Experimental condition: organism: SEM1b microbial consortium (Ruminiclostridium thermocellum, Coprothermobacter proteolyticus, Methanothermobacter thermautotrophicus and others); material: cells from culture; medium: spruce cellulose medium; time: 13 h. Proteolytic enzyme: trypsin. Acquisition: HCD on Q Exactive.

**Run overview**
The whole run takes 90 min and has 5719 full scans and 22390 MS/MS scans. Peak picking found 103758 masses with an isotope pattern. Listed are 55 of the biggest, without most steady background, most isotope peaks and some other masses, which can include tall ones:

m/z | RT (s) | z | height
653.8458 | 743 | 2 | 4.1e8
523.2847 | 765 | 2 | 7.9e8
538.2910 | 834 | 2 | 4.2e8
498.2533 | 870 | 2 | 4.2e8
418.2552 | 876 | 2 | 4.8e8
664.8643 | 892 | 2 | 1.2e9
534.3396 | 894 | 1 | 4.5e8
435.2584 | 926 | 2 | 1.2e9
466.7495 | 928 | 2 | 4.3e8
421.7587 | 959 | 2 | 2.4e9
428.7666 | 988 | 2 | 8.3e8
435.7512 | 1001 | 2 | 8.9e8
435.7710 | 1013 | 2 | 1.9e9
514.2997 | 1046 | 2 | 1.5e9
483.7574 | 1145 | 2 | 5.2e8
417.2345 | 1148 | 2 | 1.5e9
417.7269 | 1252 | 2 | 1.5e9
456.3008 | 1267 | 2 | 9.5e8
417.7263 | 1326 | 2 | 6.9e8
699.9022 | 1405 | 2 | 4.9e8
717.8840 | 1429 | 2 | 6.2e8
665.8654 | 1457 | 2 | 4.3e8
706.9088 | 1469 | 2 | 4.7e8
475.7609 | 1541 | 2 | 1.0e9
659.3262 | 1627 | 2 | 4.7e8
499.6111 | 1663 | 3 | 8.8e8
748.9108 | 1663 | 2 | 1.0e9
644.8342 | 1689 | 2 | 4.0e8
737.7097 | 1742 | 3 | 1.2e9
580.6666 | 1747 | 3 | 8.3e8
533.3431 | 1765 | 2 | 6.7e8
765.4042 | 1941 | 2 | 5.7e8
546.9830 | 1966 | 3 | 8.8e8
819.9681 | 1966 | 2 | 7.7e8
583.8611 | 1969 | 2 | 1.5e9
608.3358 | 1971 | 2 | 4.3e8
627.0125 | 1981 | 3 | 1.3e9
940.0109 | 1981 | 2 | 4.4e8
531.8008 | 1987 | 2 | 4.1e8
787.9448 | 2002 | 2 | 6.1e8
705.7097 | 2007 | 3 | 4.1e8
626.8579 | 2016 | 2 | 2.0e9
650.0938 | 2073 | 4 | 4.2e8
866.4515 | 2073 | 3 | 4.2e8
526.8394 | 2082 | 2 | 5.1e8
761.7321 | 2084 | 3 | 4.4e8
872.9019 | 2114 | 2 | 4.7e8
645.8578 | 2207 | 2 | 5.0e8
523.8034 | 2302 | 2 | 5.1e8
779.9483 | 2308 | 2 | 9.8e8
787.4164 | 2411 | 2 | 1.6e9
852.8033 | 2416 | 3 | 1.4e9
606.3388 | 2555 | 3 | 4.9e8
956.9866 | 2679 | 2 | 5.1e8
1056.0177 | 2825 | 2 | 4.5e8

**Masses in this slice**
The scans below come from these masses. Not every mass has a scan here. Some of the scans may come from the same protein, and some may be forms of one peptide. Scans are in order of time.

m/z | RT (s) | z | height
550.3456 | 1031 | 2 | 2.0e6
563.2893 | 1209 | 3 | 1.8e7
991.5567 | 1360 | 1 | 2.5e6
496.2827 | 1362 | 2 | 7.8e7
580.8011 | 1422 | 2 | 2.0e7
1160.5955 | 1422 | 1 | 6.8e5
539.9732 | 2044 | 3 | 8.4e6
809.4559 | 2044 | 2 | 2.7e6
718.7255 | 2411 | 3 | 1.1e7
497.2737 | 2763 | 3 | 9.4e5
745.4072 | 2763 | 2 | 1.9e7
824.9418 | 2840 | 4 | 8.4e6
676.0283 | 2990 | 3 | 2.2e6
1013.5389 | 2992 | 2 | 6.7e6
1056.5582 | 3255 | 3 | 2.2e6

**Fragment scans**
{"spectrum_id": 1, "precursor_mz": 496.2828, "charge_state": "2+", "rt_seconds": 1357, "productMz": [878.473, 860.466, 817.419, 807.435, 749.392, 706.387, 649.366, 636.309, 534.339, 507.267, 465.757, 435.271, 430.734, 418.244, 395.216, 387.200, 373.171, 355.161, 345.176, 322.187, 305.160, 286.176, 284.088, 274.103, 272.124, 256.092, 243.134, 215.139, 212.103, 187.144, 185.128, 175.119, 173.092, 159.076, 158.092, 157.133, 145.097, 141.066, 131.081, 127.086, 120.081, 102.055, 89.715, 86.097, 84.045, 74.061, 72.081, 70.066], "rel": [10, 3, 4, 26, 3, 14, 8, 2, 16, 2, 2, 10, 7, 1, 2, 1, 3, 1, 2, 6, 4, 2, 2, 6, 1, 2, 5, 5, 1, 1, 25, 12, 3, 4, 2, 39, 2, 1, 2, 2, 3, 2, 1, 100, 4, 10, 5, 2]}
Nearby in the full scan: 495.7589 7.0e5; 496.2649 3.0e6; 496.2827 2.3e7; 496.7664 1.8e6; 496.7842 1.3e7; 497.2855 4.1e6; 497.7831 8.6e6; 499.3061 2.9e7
Peak identities: 175.12 y1 +R; 322.19 y2 +F; 435.27 y3 +I; 534.34 y4 +V; 649.37 y5 +D; 706.39 y6 +G; 807.44 y7 +T; 878.47 y8 +A; 185.13 b2 +LA; 286.18 b3 +T; 158.09 y1-NH3; 305.16 y2-NH3; 418.24 y3-NH3; 395.22 y7-H2O^2+; 860.47 y8-H2O; 430.73 y8-H2O^2+; 157.13 a2; 131.08 int(TG-CO); 141.07 int(TG-H2O); 145.10 int(AT-CO); 159.08 int(TG); 173.09 int(AT); 256.09 int(TGD-H2O); 272.12 int(GDV); 274.10 int(TGD); 373.17 int(TGDV); 72.08 imm(V); 74.06 imm(T); 86.10 imm(L/I); 120.08 imm(F)
Match: LATGDVIFR
Reliability: 0.99

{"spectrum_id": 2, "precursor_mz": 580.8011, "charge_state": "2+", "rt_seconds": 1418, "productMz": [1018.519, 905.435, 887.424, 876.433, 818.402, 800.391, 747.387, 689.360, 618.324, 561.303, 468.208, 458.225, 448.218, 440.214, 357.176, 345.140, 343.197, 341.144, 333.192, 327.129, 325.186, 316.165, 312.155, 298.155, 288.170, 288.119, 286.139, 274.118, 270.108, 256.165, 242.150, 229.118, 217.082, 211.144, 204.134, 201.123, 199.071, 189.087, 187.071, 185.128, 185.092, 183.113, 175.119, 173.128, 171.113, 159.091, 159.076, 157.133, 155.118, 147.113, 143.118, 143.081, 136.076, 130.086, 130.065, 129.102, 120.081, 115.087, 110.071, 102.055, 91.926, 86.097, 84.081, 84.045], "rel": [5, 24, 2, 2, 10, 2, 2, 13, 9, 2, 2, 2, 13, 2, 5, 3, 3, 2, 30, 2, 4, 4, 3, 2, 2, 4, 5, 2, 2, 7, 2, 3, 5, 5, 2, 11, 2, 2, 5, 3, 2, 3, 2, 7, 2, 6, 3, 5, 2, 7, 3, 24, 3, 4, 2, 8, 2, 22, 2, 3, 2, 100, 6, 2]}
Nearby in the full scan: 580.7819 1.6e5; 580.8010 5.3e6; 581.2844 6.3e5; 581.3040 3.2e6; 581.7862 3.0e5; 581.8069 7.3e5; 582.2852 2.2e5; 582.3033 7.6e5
Peak identities: 147.11 y1 +K; 333.19 y2 +W; 448.22 y3 +D; 561.30 y4 +I; 618.32 y5 +G; 689.36 y6 +A; 818.40 y7 +E; 905.44 y8 +S; 1018.52 y9 +L; 143.08 b2 +AA; 256.17 b3 +L; 343.20 b4 +S; 129.10 y1-H2O; 130.09 y1-NH3; 316.17 y2-NH3; 800.39 y7-H2O; 887.42 y8-H2O; 325.19 b4-H2O; 115.09 a2; 143.12 int(GI-CO); 157.13 int(AL-CO); 171.11 int(GI); 173.13 int(LS-CO); 183.11 int(LS-H2O); 185.13 int(AL); 189.09 int(SE-CO); 199.07 int(SE-H2O); 201.12 int(LS); 217.08 int(SE); 229.12 int(ID); 242.15 int(AGI); 270.11 int(SEA-H2O); 286.14 int(GID); 288.12 int(SEA); 345.14 int(SEAG); 357.18 int(AGID); 84.05 imm(E-H2O); 84.08 imm(K-NH3); 86.10 imm(L/I); 102.06 imm(E); 159.09 imm(W)
Match: AALSEAGIDWK
Reliability: 0.99

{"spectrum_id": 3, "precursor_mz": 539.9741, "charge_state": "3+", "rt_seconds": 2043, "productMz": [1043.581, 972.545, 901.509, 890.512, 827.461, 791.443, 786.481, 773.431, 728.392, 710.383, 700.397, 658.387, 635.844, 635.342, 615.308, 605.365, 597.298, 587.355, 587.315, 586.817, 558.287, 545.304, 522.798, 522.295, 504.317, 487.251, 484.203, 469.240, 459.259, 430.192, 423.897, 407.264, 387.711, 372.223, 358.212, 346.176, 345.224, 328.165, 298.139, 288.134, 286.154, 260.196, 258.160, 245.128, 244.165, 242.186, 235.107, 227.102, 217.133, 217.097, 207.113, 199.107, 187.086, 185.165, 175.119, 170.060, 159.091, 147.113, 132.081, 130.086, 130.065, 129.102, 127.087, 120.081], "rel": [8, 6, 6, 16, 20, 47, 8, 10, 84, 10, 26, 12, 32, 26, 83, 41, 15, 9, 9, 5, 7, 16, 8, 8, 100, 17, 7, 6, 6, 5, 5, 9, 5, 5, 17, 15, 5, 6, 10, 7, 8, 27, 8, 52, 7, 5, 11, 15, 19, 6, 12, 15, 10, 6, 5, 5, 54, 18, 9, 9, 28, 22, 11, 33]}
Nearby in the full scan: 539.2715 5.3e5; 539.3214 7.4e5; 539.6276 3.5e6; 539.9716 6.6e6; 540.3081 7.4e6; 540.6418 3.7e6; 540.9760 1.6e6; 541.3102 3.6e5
Peak identities: 147.11 y1 +K; 260.20 y2 +I; 407.26 y3 +F; 504.32 y4 +P; 605.37 y5 +T; 791.44 y6 +W; 890.51 y7 +V; 372.22 b4; 487.25 b5 +D; 558.29 b6 +A; 615.31 b7 +G; 728.39 b8 +I; 827.46 b9 +V; 129.10 y1-H2O; 130.09 y1-NH3; 242.19 y2-H2O; 587.36 y5-H2O; 773.43 y6-H2O; 387.71 y6-NH3^2+; 1043.58 y9-NH3; 522.30 y9-NH3^2+; 469.24 b5-H2O; 597.30 b7-H2O; 710.38 b8-H2O; 587.32 a7; 700.40 a8; 199.11 int(TP); 217.13 int(PF-CO); 245.13 int(PF); 258.16 int(VW-CO); 286.15 int(VW); 288.13 int(WT); 328.17 int(TPF-H2O); 346.18 int(TPF); 358.21 int(PFI); 459.26 int(TPFI); 120.08 imm(F); 159.09 imm(W); 522.80 y9-NH3^2+ isotope
Match: KGSVDAGIVWTPFIK
Reliability: 0.99

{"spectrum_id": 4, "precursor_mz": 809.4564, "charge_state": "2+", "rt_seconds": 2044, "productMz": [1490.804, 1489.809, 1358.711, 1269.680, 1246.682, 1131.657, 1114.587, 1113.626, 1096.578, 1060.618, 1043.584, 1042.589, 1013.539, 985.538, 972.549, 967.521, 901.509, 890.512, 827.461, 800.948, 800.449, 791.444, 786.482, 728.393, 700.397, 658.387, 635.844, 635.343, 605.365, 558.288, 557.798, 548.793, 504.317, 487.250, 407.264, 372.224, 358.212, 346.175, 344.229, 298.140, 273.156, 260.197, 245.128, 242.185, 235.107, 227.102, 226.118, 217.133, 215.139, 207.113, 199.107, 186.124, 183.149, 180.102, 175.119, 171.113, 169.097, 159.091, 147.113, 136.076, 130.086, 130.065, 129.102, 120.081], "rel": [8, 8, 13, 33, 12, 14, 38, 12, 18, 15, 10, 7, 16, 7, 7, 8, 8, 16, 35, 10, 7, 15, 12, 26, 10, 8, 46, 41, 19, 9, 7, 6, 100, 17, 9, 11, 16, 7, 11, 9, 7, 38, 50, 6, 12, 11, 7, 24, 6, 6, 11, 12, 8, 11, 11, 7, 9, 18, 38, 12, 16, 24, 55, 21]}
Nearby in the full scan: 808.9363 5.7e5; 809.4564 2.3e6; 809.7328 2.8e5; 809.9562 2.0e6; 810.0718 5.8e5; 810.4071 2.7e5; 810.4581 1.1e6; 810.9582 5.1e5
Same neutral mass as scan 3, in a different charge state and at about the same time. Shared peaks include scan 3's b9, y1, y2, y3, y4, y5, y6 and y7.
Peak identities: 147.11 y1 +K; 260.20 y2 +I; 407.26 y3 +F; 504.32 y4 +P; 605.37 y5 +T; 791.44 y6 +W; 890.51 y7 +V; 1060.62 y9 +GI; 1131.66 y10 +A; 1246.68 y11 +D; 1489.81 y14 +GSV; 186.12 b2 +KG; 273.16 b3 +S; 372.22 b4 +V; 487.25 b5 +D; 558.29 b6 +A; 728.39 b8 +GI; 827.46 b9 +V; 1013.54 b10 +W; 1114.59 b11 +T; 557.80 b11^2+; 1358.71 b13 +PF; 129.10 y1-H2O; 130.09 y1-NH3; 242.19 y2-H2O; 1043.58 y9-NH3; 169.10 b2-NH3; 1096.58 b11-H2O; 548.79 b11-H2O^2+; 344.23 a4; 700.40 a8; 800.45 parent-H2O^2+; 171.11 int(GI); 199.11 int(TP); 217.13 int(PF-CO); 245.13 int(PF); 346.18 int(TPF); 358.21 int(PFI); 120.08 imm(F); 159.09 imm(W); 800.95 parent-H2O^2+ isotope; 1490.80 y14 isotope
Match: KGSVDAGIVWTPFIK
Reliability: 0.99

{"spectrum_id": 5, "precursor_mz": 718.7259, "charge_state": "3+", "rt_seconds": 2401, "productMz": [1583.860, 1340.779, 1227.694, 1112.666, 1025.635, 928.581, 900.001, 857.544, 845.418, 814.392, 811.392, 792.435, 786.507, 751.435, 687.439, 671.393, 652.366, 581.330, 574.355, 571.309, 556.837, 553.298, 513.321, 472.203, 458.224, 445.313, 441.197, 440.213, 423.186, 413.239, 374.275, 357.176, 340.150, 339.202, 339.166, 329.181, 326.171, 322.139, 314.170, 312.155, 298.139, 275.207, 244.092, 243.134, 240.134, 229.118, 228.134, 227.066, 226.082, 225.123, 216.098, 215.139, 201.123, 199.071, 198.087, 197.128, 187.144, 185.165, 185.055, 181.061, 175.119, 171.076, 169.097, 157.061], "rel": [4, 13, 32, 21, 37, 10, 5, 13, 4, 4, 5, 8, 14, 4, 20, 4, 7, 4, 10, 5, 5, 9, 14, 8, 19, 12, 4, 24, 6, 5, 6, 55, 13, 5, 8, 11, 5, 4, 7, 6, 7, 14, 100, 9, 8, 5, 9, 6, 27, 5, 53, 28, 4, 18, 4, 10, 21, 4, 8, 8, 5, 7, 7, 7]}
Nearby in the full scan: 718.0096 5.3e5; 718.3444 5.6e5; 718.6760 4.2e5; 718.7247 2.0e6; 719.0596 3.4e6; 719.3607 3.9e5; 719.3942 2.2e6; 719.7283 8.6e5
Peak identities: 275.21 y2 +KK; 374.28 y3 +V; 445.31 y4 +A; 574.36 y5 +E; 687.44 y6 +L; 786.51 y7 +V; 857.54 y8 +A; 928.58 y9 +A; 1025.64 y10 +P; 513.32 y10^2+; 1112.67 y11 +S; 556.84 y11^2+; 1227.69 y12 +D; 1340.78 y13 +L; 1583.86 y15 +NE; 792.44 y15^2+; 244.09 b2 +NE; 357.18 b3 +L; 458.22 b4 +T; 571.31 b5 +I; 814.39 b7 +NE; 226.08 b2-H2O; 227.07 b2-NH3; 339.17 b3-H2O; 340.15 b3-NH3; 440.21 b4-H2O; 441.20 b4-NH3; 553.30 b5-H2O; 216.10 a2; 329.18 a3; 169.10 int(PA); 187.14 int(LT-CO); 197.13 int(LT-H2O); 201.12 int(LD-CO); 215.14 int(LT); 225.12 int(EL-H2O); 228.13 int(IN); 229.12 int(LD); 240.13 int(PAA); 243.13 int(EL); 314.17 int(LEA); 339.20 int(PAAV); 413.24 int(AVLE); 472.20 int(NELD); 581.33 int(PAAVLE)
Match: NELTINELDSPAAVLEAVKK
Reliability: 0.99

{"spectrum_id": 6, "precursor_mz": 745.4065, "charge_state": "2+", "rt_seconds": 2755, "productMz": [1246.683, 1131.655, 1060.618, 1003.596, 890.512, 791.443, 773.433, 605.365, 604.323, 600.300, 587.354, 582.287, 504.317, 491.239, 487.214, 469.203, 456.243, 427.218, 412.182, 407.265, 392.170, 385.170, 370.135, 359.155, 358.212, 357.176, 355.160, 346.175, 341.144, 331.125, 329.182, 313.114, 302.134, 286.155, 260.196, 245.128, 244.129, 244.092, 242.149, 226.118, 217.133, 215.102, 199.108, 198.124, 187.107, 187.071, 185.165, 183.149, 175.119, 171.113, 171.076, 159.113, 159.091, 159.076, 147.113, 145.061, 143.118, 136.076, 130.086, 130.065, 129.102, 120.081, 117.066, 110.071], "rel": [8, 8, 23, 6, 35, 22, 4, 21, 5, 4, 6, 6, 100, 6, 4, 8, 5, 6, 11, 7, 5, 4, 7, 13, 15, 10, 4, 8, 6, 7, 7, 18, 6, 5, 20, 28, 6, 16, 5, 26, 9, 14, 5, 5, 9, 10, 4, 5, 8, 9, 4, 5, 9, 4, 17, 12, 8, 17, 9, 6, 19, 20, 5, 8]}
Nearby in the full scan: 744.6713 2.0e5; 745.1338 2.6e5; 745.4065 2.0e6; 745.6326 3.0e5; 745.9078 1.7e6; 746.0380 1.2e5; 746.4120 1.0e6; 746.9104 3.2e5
Against scan 4, this peptide measures about 128.10 Da lighter. Shared peaks include scan 4's y3, y4, y5, y6, y7, y9, y10 and y11. Shifted by that mass: that scan's b3 to 145.06 (b2 here), b4 to 244.13 (b3 here), b5 to 359.16 (b4 here), b8 to 600.30 (b7 here).
Peak identities: 147.11 y1 +K; 260.20 y2 +I; 407.27 y3 +F; 504.32 y4 +P; 605.37 y5 +T; 791.44 y6 +W; 890.51 y7 +V; 1003.60 y8 +I; 1060.62 y9 +G; 1131.66 y10 +A; 1246.68 y11 +D; 145.06 b2 +GS; 244.13 b3 +V; 359.16 b4 +D; 487.21 b6 +AG; 600.30 b7 +I; 129.10 y1-H2O; 130.09 y1-NH3; 587.35 y5-H2O; 773.43 y6-H2O; 226.12 b3-H2O; 341.14 b4-H2O; 412.18 b5-H2O; 469.20 b6-H2O; 582.29 b7-H2O; 117.07 a2; 143.12 int(GI-CO); 159.08 int(DA-CO); 159.11 int(SV-CO); 171.11 int(GI); 187.07 int(DA); 187.11 int(SV); 199.11 int(TP); 215.10 int(VD); 217.13 int(PF-CO); 242.15 int(AGI); 244.09 int(DAG); 245.13 int(PF); 286.16 int(VW); 302.13 int(SVD); 346.18 int(TPF); 357.18 int(DAGI); 358.21 int(PFI); 120.08 imm(F); 159.09 imm(W)
Match: GSVDAGIVWTPFIK
Reliability: 0.99

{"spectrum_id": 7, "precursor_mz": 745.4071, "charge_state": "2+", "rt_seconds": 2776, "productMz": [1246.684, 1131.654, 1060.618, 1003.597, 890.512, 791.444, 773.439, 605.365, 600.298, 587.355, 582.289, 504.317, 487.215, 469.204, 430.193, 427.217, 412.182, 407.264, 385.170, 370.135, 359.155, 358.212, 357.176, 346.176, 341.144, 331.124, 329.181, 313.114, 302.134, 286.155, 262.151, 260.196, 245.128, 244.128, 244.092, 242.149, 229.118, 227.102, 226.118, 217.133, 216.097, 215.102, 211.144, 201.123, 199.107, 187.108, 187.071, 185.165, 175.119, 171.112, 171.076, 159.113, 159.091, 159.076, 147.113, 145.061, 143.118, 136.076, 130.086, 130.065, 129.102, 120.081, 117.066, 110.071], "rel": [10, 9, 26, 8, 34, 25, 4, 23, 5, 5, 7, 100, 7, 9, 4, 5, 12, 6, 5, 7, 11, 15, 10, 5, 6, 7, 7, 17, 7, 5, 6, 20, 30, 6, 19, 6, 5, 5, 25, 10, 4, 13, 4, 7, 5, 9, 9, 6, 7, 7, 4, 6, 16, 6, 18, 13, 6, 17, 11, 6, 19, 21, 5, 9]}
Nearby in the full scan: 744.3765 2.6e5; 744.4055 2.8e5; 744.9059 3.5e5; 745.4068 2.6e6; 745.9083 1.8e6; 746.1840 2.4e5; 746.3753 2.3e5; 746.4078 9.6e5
Same precursor as scan 6 and at about the same time. Shared peaks include that scan's y4, y5, y6, y7, y8, y9, y10 and y11.
Peak identities: 147.11 y1 +K; 260.20 y2 +I; 407.26 y3 +F; 504.32 y4 +P; 605.37 y5 +T; 791.44 y6 +W; 890.51 y7 +V; 1003.60 y8 +I; 1060.62 y9 +G; 1131.65 y10 +A; 1246.68 y11 +D; 145.06 b2 +GS; 244.13 b3 +V; 359.16 b4 +D; 430.19 b5 +A; 487.22 b6 +G; 600.30 b7 +I; 129.10 y1-H2O; 130.09 y1-NH3; 587.36 y5-H2O; 773.44 y6-H2O; 226.12 b3-H2O; 341.14 b4-H2O; 412.18 b5-H2O; 469.20 b6-H2O; 582.29 b7-H2O; 117.07 a2; 143.12 int(GI-CO); 159.08 int(DA-CO); 159.11 int(SV-CO); 171.11 int(GI); 187.07 int(DA); 187.11 int(SV); 199.11 int(TP); 215.10 int(VD); 217.13 int(PF-CO); 242.15 int(AGI); 244.09 int(DAG); 245.13 int(PF); 286.16 int(VW); 302.13 int(SVD); 346.18 int(TPF); 357.18 int(DAGI); 358.21 int(PFI); 120.08 imm(F); 159.09 imm(W)
Match: GSVDAGIVWTPFIK
Reliability: 0.99

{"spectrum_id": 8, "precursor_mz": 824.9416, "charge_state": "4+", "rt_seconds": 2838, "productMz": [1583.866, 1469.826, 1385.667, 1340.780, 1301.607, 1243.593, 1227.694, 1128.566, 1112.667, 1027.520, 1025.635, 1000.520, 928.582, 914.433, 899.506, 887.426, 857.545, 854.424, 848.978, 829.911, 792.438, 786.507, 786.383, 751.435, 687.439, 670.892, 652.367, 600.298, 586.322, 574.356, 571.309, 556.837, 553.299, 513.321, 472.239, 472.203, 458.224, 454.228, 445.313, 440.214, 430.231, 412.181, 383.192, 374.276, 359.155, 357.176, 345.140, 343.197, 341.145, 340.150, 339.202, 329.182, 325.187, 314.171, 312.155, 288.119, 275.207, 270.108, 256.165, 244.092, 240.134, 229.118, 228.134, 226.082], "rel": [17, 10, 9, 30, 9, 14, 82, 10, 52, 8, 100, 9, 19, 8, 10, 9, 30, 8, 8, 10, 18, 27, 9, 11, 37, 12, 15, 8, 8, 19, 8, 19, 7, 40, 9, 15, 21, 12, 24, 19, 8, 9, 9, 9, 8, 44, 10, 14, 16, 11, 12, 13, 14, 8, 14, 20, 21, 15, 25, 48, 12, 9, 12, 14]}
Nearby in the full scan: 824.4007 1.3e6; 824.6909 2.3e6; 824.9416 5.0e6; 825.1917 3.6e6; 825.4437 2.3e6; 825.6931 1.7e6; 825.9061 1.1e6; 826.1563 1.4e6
Peak identities: 275.21 y2 +KK; 374.28 y3 +V; 445.31 y4 +A; 574.36 y5 +E; 687.44 y6 +L; 786.51 y7 +V; 857.55 y8 +A; 928.58 y9 +A; 1025.64 y10 +P; 513.32 y10^2+; 1112.67 y11 +S; 556.84 y11^2+; 1227.69 y12 +D; 1340.78 y13 +L; 670.89 y13^2+; 1469.83 y14 +E; 1583.87 y15 +N; 792.44 y15^2+; 848.98 y16^2+ +I; 899.51 y17^2+ +T; 256.17 b3 +AAL; 343.20 b4 +S; 472.24 b5 +E; 600.30 b7 +AG; 1385.67 b13; 325.19 b4-H2O; 454.23 b5-H2O; 226.08 int(NE-H2O); 228.13 int(IN); 229.12 int(ID); 240.13 int(PAA); 244.09 int(NE); 270.11 int(SEA-H2O); 288.12 int(SEA); 314.17 int(LEA); 329.18 int(TIN); 339.20 int(PAAV); 345.14 int(SEAG); 357.18 int(NEL); 458.22 int(NELT); 472.20 int(NELD)
Match: AALSEAGIDWKNELTINELDSPAAVLEAVKK via the M+1 peak
Reliability: 0.98

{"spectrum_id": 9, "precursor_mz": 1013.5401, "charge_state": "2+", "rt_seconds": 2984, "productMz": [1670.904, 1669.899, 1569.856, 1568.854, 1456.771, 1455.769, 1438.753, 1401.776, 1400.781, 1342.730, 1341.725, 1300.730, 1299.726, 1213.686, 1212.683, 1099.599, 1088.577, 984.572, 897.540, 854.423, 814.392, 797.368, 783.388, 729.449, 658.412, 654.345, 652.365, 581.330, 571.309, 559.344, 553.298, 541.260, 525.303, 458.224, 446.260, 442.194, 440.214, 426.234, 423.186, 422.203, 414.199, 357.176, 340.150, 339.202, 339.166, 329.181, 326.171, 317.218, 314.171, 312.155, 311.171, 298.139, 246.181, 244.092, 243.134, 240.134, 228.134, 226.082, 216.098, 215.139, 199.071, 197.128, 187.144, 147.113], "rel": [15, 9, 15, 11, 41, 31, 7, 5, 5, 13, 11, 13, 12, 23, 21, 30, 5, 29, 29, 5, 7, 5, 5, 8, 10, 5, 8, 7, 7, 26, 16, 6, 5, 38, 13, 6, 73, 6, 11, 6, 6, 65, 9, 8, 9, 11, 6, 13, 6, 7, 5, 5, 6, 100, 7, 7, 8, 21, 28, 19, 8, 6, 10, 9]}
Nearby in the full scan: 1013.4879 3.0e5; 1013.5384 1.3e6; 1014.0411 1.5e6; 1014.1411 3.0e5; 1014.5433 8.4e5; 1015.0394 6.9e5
Relative to scan 5, the neutral mass is about 128.09 Da lighter. Shared peaks include scan 5's b2, b3, b4, b5 and b7. Shifted by that mass: scan 5's y2 to 147.11 (y1 here), y3 to 246.18 (y2 here), y4 to 317.22 (y3 here), y5 to 446.26 (y4 here), y6 to 559.34 (y5 here).
Peak identities: 147.11 y1 +K; 246.18 y2 +V; 317.22 y3 +A; 446.26 y4 +E; 559.34 y5 +L; 658.41 y6 +V; 729.45 y7 +A; 897.54 y9 +PA; 984.57 y10 +S; 1099.60 y11 +D; 1212.68 y12 +L; 1341.73 y13 +E; 1455.77 y14 +N; 1568.85 y15 +I; 1669.90 y16 +T; 244.09 b2 +NE; 357.18 b3 +L; 458.22 b4 +T; 571.31 b5 +I; 814.39 b7 +NE; 1438.75 y14-NH3; 226.08 b2-H2O; 339.17 b3-H2O; 340.15 b3-NH3; 440.21 b4-H2O; 553.30 b5-H2O; 797.37 b7-NH3; 216.10 a2; 329.18 a3; 187.14 int(LT-CO); 197.13 int(LT-H2O); 215.14 int(LT); 228.13 int(IN); 240.13 int(PAA); 243.13 int(EL); 314.17 int(LEA); 339.20 int(PAAV); 581.33 int(PAAVLE); 1213.69 y12 isotope; 1342.73 y13 isotope; 1456.77 y14 isotope; 1569.86 y15 isotope; 1670.90 y16 isotope
Match: NELTINELDSPAAVLEAVK
Reliability: 0.99

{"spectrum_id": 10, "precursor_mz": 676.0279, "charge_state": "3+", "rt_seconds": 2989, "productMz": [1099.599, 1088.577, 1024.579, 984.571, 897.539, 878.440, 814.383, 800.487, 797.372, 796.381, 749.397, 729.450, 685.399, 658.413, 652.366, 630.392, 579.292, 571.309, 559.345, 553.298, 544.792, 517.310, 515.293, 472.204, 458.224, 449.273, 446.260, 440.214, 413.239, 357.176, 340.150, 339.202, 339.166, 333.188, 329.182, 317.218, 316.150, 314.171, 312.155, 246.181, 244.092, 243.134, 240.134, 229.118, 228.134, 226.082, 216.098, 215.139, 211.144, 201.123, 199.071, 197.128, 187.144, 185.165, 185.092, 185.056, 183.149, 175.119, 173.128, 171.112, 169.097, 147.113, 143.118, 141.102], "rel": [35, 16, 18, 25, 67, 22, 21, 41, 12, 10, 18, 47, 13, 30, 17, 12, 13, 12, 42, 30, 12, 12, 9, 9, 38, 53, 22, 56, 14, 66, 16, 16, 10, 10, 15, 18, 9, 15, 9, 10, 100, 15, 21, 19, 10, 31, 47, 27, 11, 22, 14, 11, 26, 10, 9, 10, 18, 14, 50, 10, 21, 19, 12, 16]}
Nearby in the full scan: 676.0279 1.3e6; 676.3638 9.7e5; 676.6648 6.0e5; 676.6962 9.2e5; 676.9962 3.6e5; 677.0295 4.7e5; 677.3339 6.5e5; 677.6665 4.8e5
Same neutral mass as scan 9, at another charge and at about the same time. Recurring here: that scan's y3, y4, y5, y6, y7, y9, y10 and y11.
Peak identities: 147.11 y1 +K; 246.18 y2 +V; 317.22 y3 +A; 446.26 y4 +E; 559.35 y5 +L; 658.41 y6 +V; 729.45 y7 +A; 800.49 y8 +A; 897.54 y9 +P; 449.27 y9^2+; 984.57 y10 +S; 1099.60 y11 +D; 244.09 b2 +NE; 357.18 b3 +L; 458.22 b4 +T; 571.31 b5 +I; 226.08 b2-H2O; 339.17 b3-H2O; 340.15 b3-NH3; 440.21 b4-H2O; 553.30 b5-H2O; 796.38 b7-H2O; 797.37 b7-NH3; 216.10 a2; 329.18 a3; 141.10 int(PA-CO); 143.12 int(AV-CO); 169.10 int(PA); 171.11 int(AV); 185.09 int(SP); 187.14 int(LT-CO); 197.13 int(LT-H2O); 215.14 int(LT); 228.13 int(IN); 229.12 int(LD); 240.13 int(PAA); 243.13 int(EL); 314.17 int(LEA); 339.20 int(PAAV); 413.24 int(AVLE); 472.20 int(NELD)
Match: NELTINELDSPAAVLEAVK
Reliability: 0.99
Probable second peptide in the scan: SIDTSMGFTPLEGLVM[Oxidation]GTR/3 at m/z 676.67, with 175.12 y1; 201.12 b2; 316.15 b3; 333.19 y3; 579.29 y5; 749.40 y7; 878.44 y8; 1088.58 y10

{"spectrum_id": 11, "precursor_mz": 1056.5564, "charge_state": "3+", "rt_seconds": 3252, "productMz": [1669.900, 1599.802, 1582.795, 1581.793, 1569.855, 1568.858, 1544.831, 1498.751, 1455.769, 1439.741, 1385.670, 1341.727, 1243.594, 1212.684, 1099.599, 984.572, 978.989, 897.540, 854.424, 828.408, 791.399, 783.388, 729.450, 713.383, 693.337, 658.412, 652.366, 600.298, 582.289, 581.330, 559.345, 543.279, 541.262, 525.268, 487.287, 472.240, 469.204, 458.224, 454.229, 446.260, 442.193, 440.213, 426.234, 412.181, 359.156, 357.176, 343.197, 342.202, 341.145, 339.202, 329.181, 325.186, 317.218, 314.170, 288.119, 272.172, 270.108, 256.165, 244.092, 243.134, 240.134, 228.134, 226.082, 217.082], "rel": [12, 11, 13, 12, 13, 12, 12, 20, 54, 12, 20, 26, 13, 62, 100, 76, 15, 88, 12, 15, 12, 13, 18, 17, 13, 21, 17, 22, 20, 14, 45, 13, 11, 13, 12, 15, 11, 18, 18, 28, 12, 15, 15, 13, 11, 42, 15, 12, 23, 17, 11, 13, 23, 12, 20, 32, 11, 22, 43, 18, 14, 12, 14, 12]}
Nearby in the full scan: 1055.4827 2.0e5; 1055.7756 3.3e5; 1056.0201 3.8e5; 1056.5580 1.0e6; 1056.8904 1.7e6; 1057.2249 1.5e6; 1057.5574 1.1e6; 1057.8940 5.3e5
Compared with scan 9, this peptide measures about 1141.58 Da heavier. Shared peaks include that scan's y9, y10, y11, y12, y13, y14, y15 and y16. Moved by the same mass: that scan's b2 to 1385.67 (b13 here), b3 to 1498.75 (b14 here), b4 to 1599.80 (b15 here).
Peak identities: 317.22 y3 +AVK; 446.26 y4 +E; 559.35 y5 +L; 658.41 y6 +V; 729.45 y7 +A; 897.54 y9 +PA; 984.57 y10 +S; 1099.60 y11 +D; 1212.68 y12 +L; 1341.73 y13 +E; 1455.77 y14 +N; 1568.86 y15 +I; 1669.90 y16 +T; 256.17 b3 +AAL; 343.20 b4 +S; 472.24 b5 +E; 543.28 b6 +A; 600.30 b7 +G; 713.38 b8 +I; 828.41 b9 +D; 1385.67 b13; 693.34 b13^2+; 1498.75 b14 +L; 1599.80 b15 +T; 325.19 b4-H2O; 454.23 b5-H2O; 525.27 b6-H2O; 582.29 b7-H2O; 1581.79 b15-H2O; 791.40 b15-H2O^2+; 217.08 int(SE); 226.08 int(NE-H2O); 228.13 int(IN); 240.13 int(PAA); 243.13 int(EL); 244.09 int(NE); 270.11 int(SEA-H2O); 288.12 int(SEA); 314.17 int(LEA); 329.18 int(TIN); 339.20 int(PAAV); 342.20 int(VLE); 357.18 int(NEL); 458.22 int(NELT); 581.33 int(PAAVLE); 1569.86 y15 isotope; 1582.80 b15-H2O isotope
Match: AALSEAGIDWKNELTINELDSPAAVLEAVK
Reliability: 0.99

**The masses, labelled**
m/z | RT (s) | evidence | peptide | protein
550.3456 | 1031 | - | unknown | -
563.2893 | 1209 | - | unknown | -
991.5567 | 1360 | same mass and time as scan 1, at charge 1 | LATGDVIFR | Extracellular solute-binding protein family 3 (A3DJ59)
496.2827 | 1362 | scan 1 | LATGDVIFR | Extracellular solute-binding protein family 3 (A3DJ59)
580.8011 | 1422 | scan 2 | AALSEAGIDWK | Extracellular solute-binding protein family 3 (A3DJ59)
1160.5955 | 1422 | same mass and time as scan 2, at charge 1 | AALSEAGIDWK | Extracellular solute-binding protein family 3 (A3DJ59)
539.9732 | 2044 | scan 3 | KGSVDAGIVWTPFIK | Extracellular solute-binding protein family 3 (A3DJ59)
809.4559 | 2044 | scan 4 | KGSVDAGIVWTPFIK | Extracellular solute-binding protein family 3 (A3DJ59)
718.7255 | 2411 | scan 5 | NELTINELDSPAAVLEAVKK | Extracellular solute-binding protein family 3 (A3DJ59)
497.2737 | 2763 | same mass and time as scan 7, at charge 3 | GSVDAGIVWTPFIK | Extracellular solute-binding protein family 3 (A3DJ59)
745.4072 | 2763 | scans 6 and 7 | GSVDAGIVWTPFIK | Extracellular solute-binding protein family 3 (A3DJ59)
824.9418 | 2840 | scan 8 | AALSEAGIDWKNELTINELDSPAAVLEAVKK via the M+1 peak | Extracellular solute-binding protein family 3 (A3DJ59)
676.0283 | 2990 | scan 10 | NELTINELDSPAAVLEAVK | Extracellular solute-binding protein family 3 (A3DJ59)
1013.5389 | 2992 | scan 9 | NELTINELDSPAAVLEAVK | Extracellular solute-binding protein family 3 (A3DJ59)
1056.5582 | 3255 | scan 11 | AALSEAGIDWKNELTINELDSPAAVLEAVK | Extracellular solute-binding protein family 3 (A3DJ59)

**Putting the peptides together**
- Scans 1, 2, 3, 4, 5, 6, 7, 8, 9, 10 and 11: 8 peptides of Extracellular solute-binding protein family 3 (Cthe_2789, A3DJ59, Acetivibrio thermocellus). These scans cover residues 158-211 of its 360 residues.